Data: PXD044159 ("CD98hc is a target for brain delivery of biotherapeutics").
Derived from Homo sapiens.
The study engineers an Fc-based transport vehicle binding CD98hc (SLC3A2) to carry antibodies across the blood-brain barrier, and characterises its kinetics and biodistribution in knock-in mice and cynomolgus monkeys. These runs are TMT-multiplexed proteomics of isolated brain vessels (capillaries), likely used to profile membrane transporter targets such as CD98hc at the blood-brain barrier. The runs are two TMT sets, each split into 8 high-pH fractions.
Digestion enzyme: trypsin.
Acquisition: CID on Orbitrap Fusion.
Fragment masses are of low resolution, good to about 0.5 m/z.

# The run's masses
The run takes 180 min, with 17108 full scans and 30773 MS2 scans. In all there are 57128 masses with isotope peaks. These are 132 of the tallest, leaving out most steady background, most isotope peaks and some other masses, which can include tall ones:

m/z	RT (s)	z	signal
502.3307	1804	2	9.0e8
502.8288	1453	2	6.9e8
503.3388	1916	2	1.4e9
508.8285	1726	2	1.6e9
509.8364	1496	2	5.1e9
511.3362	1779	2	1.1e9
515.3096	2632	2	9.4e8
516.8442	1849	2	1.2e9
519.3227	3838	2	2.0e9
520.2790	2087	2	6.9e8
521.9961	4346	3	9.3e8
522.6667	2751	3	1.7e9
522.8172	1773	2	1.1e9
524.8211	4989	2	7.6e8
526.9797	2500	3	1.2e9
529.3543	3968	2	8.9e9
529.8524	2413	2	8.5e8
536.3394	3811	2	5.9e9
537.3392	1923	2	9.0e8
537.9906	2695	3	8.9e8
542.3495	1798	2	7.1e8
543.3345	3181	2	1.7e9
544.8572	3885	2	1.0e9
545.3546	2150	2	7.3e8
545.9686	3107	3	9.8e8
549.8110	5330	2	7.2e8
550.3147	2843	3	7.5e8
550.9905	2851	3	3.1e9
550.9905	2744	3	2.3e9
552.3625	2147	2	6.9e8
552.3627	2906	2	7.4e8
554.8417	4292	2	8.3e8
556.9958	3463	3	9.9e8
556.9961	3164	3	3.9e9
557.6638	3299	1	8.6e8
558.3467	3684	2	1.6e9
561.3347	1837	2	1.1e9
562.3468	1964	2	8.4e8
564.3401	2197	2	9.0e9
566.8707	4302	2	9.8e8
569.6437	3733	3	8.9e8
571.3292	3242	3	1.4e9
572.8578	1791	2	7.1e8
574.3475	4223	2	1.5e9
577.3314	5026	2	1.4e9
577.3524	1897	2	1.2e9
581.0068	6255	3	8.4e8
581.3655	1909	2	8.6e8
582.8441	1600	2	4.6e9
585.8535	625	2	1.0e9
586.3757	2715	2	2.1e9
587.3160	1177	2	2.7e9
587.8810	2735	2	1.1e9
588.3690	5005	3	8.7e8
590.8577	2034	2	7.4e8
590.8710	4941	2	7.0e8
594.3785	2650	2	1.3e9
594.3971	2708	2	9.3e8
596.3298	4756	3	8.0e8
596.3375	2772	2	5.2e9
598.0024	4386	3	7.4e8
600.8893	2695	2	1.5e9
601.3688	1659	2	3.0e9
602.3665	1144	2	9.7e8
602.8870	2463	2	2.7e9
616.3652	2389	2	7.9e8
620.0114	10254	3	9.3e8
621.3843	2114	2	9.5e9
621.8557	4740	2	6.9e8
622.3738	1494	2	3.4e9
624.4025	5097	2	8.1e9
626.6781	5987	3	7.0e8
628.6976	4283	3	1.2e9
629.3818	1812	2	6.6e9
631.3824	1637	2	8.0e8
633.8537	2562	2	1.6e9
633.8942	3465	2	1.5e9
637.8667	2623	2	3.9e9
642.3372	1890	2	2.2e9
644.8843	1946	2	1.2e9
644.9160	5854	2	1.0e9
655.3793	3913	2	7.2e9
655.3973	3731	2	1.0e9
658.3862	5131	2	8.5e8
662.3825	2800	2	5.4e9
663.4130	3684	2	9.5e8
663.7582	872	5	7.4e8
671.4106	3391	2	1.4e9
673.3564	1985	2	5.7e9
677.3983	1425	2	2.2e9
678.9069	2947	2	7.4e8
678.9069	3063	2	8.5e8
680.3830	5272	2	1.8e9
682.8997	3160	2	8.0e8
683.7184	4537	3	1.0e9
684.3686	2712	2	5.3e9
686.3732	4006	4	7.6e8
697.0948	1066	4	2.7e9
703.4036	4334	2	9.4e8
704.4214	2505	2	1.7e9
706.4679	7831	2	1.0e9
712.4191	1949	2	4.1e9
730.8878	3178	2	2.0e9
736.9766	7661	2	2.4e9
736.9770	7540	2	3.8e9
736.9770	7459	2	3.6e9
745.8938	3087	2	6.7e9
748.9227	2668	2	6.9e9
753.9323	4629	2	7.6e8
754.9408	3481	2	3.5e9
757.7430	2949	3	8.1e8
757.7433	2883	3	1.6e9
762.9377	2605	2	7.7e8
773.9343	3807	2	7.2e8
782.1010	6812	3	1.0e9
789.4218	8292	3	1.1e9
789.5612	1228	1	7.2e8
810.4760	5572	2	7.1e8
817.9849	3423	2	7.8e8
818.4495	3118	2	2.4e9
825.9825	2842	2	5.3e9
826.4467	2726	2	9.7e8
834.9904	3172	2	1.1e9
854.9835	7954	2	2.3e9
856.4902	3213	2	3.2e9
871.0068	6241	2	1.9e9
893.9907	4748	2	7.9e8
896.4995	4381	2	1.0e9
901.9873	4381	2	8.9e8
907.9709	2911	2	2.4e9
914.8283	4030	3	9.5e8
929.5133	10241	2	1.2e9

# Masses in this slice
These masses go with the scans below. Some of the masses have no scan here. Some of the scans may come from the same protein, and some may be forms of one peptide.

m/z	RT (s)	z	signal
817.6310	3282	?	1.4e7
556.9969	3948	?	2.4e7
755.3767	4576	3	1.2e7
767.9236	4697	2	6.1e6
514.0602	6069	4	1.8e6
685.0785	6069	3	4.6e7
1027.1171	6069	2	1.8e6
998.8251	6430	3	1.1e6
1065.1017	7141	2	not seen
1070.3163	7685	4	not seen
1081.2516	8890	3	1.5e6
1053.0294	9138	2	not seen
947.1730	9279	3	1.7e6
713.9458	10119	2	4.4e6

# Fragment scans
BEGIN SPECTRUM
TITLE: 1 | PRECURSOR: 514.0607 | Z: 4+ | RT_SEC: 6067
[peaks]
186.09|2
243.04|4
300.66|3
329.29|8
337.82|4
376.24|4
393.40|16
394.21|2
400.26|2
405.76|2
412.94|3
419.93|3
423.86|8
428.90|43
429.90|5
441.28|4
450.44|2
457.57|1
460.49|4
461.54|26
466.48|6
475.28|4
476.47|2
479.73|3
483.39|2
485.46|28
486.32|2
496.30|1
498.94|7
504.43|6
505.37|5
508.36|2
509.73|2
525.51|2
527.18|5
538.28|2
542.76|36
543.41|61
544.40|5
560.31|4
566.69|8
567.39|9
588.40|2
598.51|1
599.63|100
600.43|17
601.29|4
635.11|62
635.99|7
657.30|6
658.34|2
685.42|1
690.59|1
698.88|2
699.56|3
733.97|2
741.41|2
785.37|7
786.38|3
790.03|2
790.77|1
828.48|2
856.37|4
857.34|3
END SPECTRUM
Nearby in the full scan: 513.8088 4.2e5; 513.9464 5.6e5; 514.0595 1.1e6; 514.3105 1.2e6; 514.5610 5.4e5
Peaks accounted for: 376.24 (y(1)), 475.28 (y(2)), 461.54 (y(6)(2+)), 542.76 (y(7)(2+)), 599.63 (y(8)(2+)), 635.11 (y(9)(2+)), 423.86 (y(9)(3+)), 698.88 (y(10)(2+)), 657.30 (b(5)), 785.37 (b(6)), 393.40 (b(6)(2+)), 856.37 (b(7)), 428.90 (b(7)(2+)), 566.69 (b(9)(2+)), 485.46 (b(8)(2+) or y(11)(3+)), 658.34 (b(5) M+1), 786.38 (b(6) M+1), 857.34 (b(7) M+1)
Call: (tmt)-EALGGQALYPHVLVK(tmt) (prob. 99%)

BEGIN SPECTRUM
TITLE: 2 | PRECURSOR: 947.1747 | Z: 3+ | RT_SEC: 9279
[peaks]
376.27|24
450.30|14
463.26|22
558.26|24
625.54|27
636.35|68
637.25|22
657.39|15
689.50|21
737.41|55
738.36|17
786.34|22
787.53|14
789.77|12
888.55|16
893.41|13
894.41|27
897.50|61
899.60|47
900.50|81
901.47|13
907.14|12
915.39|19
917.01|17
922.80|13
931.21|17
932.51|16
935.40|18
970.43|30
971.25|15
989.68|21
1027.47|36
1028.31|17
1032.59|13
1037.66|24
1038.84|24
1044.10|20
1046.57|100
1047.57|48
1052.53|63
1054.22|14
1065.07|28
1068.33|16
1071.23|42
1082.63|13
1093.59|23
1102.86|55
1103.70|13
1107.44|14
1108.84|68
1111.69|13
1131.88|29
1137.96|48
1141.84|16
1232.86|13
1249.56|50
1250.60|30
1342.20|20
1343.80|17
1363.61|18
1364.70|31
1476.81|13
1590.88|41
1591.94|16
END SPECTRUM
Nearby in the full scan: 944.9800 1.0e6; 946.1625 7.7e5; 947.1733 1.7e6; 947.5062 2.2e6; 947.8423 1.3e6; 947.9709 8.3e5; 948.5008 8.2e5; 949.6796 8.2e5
Peaks accounted for: 376.27 (y(1)), 636.35 (y(3)), 737.41 (y(4)), 900.50 (y(5)), 1037.66 (y(6)), 1249.56 (y(8)), 625.54 (y(8)(2+)), 1363.61 (y(9)), 897.50 (y(13)(2+)), 1027.47 (y(15)(2+)), 1141.84 (y(17)(2+)), 558.26 (b(4)), 657.39 (b(5)), 786.34 (b(6)), 899.60 (b(7)), 1046.57 (b(8)), 689.50 (b(11)(2+)), 1476.81 (b(12)), 1590.88 (b(13)), 970.43 (b(16)(2+)), 1052.53 (b(17)(2+)), 1102.86 (b(18)(2+)), 888.55 (y(13)-18(2+)), 1093.59 (b(18)-18(2+)), 1232.86 (b(20)(2+) or y(19)-18(2+)), 637.25 (y(3) M+1), 738.36 (y(4) M+1), 787.53 (b(6) M+1), 901.47 (y(5) M+1), 1047.57 (b(8) M+1), 1250.60 (y(8) M+1), 1591.94 (b(13) M+1)
Call: (tmt)-GATVVELFPYAVNPDHYTPYK(tmt) (prob. 99%)

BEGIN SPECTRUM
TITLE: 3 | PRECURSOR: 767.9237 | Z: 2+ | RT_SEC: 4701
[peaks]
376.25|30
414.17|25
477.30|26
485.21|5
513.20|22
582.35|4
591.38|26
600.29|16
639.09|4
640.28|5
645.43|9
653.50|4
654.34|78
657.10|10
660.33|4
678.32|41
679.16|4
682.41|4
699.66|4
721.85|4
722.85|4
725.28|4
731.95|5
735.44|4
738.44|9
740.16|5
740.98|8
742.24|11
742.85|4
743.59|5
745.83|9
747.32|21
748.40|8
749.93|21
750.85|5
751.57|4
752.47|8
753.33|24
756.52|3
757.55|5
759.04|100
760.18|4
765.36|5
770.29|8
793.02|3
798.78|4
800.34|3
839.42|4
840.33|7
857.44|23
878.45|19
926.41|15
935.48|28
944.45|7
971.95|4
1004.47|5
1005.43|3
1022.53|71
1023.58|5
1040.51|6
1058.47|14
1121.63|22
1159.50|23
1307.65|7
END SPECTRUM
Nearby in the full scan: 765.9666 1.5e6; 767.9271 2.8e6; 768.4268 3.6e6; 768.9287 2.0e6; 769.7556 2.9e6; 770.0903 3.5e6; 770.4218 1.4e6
Peaks accounted for: 376.25 (y(1)), 477.30 (y(2)), 591.38 (y(3)), 678.32 (y(4)), 765.36 (y(5)), 878.45 (y(6)), 935.48 (y(7)), 1022.53 (y(8)), 1121.63 (y(9)), 1307.65 (y(10)), 654.34 (y(10)(2+)), 414.17 (b(3)), 513.20 (b(4)), 600.29 (b(5)), 770.29 (b(7)), 857.44 (b(8)), 944.45 (b(9)), 1058.47 (b(10)), 1159.50 (b(11)), 660.33 (y(4)-18), 747.32 (y(5)-18), 1004.47 (y(8)-18), 645.43 (y(10)-18(2+)), 582.35 (b(5)-18), 640.28 (b(6)-17), 752.47 (b(7)-18), 753.33 (b(7)-17), 839.42 (b(8)-18), 840.33 (b(8)-17), 926.41 (b(9)-18), 1040.51 (b(10)-18), 485.21 (a(4)), 759.04 (p-18(2+)), 679.16 (y(4) M+1), 1023.58 (y(8) M+1)
Call: NIWVSGLSSNTK(tmt) (prob. 99%)

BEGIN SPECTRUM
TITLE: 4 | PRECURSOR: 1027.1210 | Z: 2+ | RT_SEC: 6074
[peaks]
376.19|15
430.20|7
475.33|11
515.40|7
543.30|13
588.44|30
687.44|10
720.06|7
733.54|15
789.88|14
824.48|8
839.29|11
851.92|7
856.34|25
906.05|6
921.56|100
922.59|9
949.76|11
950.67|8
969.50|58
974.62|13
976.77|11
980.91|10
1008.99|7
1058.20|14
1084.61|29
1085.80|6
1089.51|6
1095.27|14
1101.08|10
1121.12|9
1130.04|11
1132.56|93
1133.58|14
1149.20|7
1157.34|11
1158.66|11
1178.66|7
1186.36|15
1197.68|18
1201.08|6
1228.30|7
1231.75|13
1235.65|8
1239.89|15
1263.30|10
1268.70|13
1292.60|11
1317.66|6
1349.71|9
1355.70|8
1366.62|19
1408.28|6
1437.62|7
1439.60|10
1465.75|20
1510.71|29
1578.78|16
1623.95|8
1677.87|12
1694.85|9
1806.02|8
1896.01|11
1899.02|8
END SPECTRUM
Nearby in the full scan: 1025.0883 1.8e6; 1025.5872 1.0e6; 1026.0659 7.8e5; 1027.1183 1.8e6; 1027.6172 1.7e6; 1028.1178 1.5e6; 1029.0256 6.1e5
The same neutral mass as scan 1, in a different charge state and at about the same time. Shared peaks include scan 1's b(7), y(1) and y(2).
Peaks accounted for: 376.19 (y(1)), 475.33 (y(2)), 588.44 (y(3)), 687.44 (y(4)), 824.48 (y(5)), 921.56 (y(6)), 1084.61 (y(7)), 1197.68 (y(8)), 1268.70 (y(9)), 1510.71 (y(12)), 1623.95 (y(13)), 1694.85 (y(14)), 430.20 (b(2)), 543.30 (b(3)), 856.34 (b(7)), 969.50 (b(8)), 1132.56 (b(9)), 1366.62 (b(11)), 1465.75 (b(12)), 733.54 (b(12)(2+)), 1578.78 (b(13)), 789.88 (b(13)(2+)), 1677.87 (b(14)), 1349.71 (b(11)-17), 515.40 (a(3)), 839.29 (b(7)-17 or b(14)(2+)), 922.59 (y(6) M+1), 1085.80 (y(7) M+1), 1133.58 (b(9) M+1)
Call: (tmt)-EALGGQALYPHVLVK(tmt) (prob. 90%)

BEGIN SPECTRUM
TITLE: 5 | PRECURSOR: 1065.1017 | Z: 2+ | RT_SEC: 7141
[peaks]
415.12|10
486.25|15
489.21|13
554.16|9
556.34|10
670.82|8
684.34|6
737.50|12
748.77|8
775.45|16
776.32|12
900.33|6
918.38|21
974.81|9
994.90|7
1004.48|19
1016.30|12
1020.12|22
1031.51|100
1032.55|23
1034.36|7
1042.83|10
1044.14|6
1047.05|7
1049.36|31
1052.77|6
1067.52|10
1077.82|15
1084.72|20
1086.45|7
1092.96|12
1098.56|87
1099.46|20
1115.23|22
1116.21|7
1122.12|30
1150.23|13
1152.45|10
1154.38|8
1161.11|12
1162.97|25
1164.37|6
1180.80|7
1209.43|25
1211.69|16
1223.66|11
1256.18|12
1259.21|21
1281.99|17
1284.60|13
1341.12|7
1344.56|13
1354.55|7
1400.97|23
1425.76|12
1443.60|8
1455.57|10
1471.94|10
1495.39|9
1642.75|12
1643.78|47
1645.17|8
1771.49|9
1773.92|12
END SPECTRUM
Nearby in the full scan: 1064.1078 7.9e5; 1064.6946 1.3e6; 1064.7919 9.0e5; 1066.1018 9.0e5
Peaks accounted for: 489.21 (y(2)), 775.45 (y(5)), 1098.56 (y(8)), 1211.69 (y(9)), 1643.78 (y(13)), 415.12 (b(2)), 486.25 (b(3)), 684.34 (b(5)), 918.38 (b(7)), 1031.51 (b(8)), 1354.55 (b(11)), 1425.76 (b(12)), 670.82 (y(10)-18(2+)), 900.33 (b(7)-18), 1032.55 (b(8) M+1), 1099.46 (y(8) M+1)
Call: (tmt)-QGAPTSFLPPEASQLK(tmt) (prob. 99%)

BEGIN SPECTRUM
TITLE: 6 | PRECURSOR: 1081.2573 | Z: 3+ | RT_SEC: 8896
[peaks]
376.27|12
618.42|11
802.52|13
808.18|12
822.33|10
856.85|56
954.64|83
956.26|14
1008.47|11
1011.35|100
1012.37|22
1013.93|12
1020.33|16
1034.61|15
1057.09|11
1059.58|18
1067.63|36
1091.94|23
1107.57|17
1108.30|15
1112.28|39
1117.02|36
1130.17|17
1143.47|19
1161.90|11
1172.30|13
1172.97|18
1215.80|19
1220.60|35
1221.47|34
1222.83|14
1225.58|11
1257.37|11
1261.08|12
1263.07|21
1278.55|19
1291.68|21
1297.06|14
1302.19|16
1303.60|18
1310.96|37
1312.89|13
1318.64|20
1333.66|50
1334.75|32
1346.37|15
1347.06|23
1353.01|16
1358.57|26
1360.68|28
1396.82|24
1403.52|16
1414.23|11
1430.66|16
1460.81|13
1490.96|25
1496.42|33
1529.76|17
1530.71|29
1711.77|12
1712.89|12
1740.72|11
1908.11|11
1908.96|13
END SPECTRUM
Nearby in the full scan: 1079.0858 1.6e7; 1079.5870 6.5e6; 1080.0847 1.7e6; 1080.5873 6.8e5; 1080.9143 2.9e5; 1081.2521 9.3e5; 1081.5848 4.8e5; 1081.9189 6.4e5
Peaks accounted for: none made
Call: unassigned

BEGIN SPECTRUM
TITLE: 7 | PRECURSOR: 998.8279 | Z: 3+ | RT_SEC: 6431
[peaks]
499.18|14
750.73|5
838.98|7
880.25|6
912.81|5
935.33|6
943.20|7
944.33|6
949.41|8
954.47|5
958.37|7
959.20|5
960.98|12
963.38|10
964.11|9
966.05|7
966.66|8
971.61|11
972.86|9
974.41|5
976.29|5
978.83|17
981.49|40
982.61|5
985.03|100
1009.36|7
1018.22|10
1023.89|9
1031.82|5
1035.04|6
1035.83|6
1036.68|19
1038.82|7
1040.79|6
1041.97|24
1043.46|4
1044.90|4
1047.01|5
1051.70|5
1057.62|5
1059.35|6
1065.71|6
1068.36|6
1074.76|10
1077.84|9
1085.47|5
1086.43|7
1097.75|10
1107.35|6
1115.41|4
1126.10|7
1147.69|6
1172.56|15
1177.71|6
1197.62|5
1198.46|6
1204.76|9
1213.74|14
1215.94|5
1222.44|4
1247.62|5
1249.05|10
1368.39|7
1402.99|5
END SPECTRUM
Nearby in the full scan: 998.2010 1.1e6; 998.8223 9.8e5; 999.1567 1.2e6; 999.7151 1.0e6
Peaks accounted for: 499.18 (y(5)), 949.41 (y(11)), 1018.22 (y(23)(2+)), 1115.41 (b(21)(2+)), 1077.84 (b(20)-18(2+))
Call: (tmt)-AIEMERGNFGGSFAGSFGGAGGHAPGVAR at M+1 (prob. 25%)

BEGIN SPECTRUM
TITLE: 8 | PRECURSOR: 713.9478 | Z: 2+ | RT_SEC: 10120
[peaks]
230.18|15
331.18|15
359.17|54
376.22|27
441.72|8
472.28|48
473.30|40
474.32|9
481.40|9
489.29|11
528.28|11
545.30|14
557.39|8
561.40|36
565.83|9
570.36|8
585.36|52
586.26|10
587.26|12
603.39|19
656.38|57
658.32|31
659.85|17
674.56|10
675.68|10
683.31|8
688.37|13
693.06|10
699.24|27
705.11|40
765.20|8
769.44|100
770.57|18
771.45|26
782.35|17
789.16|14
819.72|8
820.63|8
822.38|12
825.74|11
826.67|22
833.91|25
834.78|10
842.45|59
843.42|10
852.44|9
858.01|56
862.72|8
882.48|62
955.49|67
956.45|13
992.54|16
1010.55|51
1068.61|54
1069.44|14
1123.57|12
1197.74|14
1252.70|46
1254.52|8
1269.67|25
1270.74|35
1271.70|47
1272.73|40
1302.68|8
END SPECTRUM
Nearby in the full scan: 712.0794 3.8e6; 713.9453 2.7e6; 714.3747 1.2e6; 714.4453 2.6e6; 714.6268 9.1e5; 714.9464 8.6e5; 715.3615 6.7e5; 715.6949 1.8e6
Peaks accounted for: 545.30 (y(4)), 658.32 (y(5)), 771.45 (y(6)), 842.45 (y(7)), 955.49 (y(8)), 1068.61 (y(9)), 359.17 (b(1)), 472.28 (b(2)), 585.36 (b(3)), 656.38 (b(4)), 769.44 (b(5)), 882.48 (b(6)), 1010.55 (b(7)), 1123.57 (b(8)), 1252.70 (b(9)), 528.28 (y(4)-17), 992.54 (b(7)-18), 331.18 (a(1)), 557.39 (a(3)), 705.11 (p-18(2+)), 586.26 (b(3) M+1), 770.57 (b(5) M+1), 843.42 (y(7) M+1), 956.45 (y(8) M+1), 1069.44 (y(9) M+1)
Call: (tmt)-ELLALIQLER (prob. 99%)

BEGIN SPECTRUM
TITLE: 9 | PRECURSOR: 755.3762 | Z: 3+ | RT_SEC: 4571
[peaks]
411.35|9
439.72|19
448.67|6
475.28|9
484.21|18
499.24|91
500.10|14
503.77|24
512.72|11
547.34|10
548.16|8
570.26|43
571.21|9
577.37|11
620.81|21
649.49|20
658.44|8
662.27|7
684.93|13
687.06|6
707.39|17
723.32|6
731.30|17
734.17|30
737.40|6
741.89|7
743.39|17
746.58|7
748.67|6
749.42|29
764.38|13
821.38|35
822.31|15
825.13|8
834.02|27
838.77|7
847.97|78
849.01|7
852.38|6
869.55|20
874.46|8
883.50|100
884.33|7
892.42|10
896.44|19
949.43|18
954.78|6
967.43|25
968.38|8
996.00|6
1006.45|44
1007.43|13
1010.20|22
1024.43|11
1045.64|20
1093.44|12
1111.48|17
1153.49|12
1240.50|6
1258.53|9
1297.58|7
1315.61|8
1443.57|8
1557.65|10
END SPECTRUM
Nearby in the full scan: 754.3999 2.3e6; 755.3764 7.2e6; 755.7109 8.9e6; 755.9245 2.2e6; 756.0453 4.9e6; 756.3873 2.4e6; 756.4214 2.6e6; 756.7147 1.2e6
Peaks accounted for: 499.24 (y(5)), 570.26 (y(6)), 707.39 (y(7)), 764.38 (y(8)), 821.38 (y(9)), 411.35 (y(9)(2+)), 892.42 (y(10)), 475.28 (y(11)(2+)), 1006.45 (y(12)), 503.77 (y(12)(2+)), 1153.49 (y(13)), 577.37 (y(13)(2+)), 684.93 (y(16)(2+)), 662.27 (b(5)), 896.44 (b(7)), 448.67 (b(7)(2+)), 967.43 (b(8)), 484.21 (b(8)(2+)), 1024.43 (b(9)), 512.72 (b(9)(2+)), 1111.48 (b(10)), 1258.53 (b(11)), 1315.61 (b(12)), 658.44 (b(12)(2+)), 687.06 (b(13)(2+)), 1443.57 (b(14)), 1557.65 (b(16)), 847.97 (b(17)(2+)), 883.50 (b(18)(2+)), 1010.20 (b(21)(2+)), 1045.64 (b(22)(2+)), 731.30 (b(6)-18), 1093.44 (b(10)-18), 741.89 (b(15)-18(2+)), 838.77 (b(17)-18(2+)), 620.81 (y(14)(2+) or b(11)-18(2+)), 649.49 (y(15)(2+) or b(12)-18(2+)), 949.43 (y(11) or b(8)-18), 500.10 (y(5) M+1), 571.21 (y(6) M+1), 822.31 (y(9) M+1), 968.38 (b(8) M+1)
Call: (tmt)-GNFGGSFAGSFGGAGGHAPGVAR (prob. 99%)

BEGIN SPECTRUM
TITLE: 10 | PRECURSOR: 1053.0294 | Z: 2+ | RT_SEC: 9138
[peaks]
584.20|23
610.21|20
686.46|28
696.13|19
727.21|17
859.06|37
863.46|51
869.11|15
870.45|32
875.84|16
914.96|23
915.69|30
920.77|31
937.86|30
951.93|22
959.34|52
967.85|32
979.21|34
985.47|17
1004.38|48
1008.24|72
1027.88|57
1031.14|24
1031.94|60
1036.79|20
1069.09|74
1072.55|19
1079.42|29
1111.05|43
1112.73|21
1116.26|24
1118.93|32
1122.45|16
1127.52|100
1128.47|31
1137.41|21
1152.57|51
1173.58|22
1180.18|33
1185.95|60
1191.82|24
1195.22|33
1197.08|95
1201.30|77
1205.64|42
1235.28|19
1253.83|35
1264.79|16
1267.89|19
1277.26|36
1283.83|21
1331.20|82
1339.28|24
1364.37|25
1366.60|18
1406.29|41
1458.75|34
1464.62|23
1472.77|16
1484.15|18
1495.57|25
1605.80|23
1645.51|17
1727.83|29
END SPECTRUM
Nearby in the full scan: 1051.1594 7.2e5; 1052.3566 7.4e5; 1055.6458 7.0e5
Peaks accounted for: 610.21 (y(3)), 870.45 (y(5)), 985.47 (y(6)), 1072.55 (y(7)), 1458.75 (y(10)), 1366.60 (b(10)), 1495.57 (b(11)), 1727.83 (y(13)-17)
Call: (tmt)-MQSAC(cam)LLSDMESFK(tmt) (prob. 90%)

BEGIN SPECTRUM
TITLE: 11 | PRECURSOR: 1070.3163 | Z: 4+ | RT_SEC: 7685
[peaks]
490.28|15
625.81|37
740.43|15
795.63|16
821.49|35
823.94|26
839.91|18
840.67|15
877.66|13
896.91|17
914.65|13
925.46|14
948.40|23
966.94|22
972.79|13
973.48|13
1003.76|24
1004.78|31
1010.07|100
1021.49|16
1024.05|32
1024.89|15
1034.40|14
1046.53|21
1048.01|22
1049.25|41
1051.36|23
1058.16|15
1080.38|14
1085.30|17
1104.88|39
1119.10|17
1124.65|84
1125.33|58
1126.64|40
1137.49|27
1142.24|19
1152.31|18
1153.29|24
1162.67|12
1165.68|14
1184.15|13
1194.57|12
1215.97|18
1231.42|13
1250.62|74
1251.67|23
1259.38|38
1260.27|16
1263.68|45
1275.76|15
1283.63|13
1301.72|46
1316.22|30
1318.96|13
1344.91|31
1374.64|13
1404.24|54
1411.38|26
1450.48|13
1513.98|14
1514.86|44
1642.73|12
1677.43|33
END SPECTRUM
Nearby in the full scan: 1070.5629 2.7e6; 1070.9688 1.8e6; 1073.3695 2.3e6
Peaks accounted for: 490.28 (y(2)), 740.43 (y(4)), 925.46 (y(6)), 1250.62 (y(9)), 625.81 (y(9)(2+)), 823.94 (y(14)(2+)), 1318.96 (y(25)(2+)), 1162.67 (y(32)(3+)), 966.94 (b(15)(2+)), 1137.49 (b(19)(2+)), 1165.68 (b(20)(2+)), 1231.42 (b(21)(2+)), 1259.38 (b(22)(2+)), 1316.22 (b(23)(2+)), 1344.91 (b(24)(2+)), 896.91 (b(24)(3+)), 948.40 (b(26)(3+)), 1450.48 (b(27)(2+)), 1010.07 (b(28)(3+)), 1142.24 (b(32)(3+)), 1263.68 (b(35)(3+)), 1301.72 (b(36)(3+)), 795.63 (y(13)(2+) or y(23)-18(3+)), 821.49 (b(12)(2+) or b(21)(3+)), 1251.67 (y(9) M+1)
Call: (tmt)-GDFFPPERPQQLPHGLGGIGMGLGPGGQPIDANHLNK(tmt) at M+1 (prob. 70%); else (tmt)-GDFFPPERPQQLPHGLGGIGMGLGPGGQ(deam)PIDANHLNK(tmt) (prob. 15%)
Deamidation and a 13C precursor both add about 1 Da.

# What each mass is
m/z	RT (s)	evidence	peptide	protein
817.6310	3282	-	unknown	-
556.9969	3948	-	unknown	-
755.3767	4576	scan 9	(tmt)-GNFGGSFAGSFGGAGGHAPGVAR	HNRNPM
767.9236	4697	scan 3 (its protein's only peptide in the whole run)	NIWVSGLSSNTK(tmt)	SLTM (rests on one peptide)
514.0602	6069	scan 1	(tmt)-EALGGQALYPHVLVK(tmt)	HNRNPUL1
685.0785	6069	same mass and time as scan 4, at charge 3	(tmt)-EALGGQALYPHVLVK(tmt)	HNRNPUL1
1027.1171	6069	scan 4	(tmt)-EALGGQALYPHVLVK(tmt)	HNRNPUL1
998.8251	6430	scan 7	(tmt)-AIEMERGNFGGSFAGSFGGAGGHAPGVAR at M+1 (only a guess)	HNRNPM, if the peptide is right
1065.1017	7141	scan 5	(tmt)-QGAPTSFLPPEASQLK(tmt)	HNRNPUL1
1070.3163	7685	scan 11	(tmt)-GDFFPPERPQQLPHGLGGIGMGLGPGGQPIDANHLNK(tmt) at M+1 (uncertain)	HNRNPM
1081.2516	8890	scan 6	unknown	-
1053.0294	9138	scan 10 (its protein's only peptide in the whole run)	(tmt)-MQSAC(cam)LLSDMESFK(tmt)	RAB3GAP1 (rests on one peptide)
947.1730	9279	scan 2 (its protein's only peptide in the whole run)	(tmt)-GATVVELFPYAVNPDHYTPYK(tmt)	POMGNT2 (rests on one peptide)
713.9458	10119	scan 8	(tmt)-ELLALIQLER	ECM1

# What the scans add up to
- Scans 1, 4 and 5: 2 peptides of Heterogeneous nuclear ribonucleoprotein U-like protein 1 (HNRNPUL1, Q9BUJ2). These scans cover residues 147-162 and 361-375 of its 856 residues.
- Scans 9 and 11: 2 peptides of Heterogeneous nuclear ribonucleoprotein M (HNRNPM, P52272). These scans cover residues 286-322 and 628-650 of its 730 residues. Scan 7 may belong here too.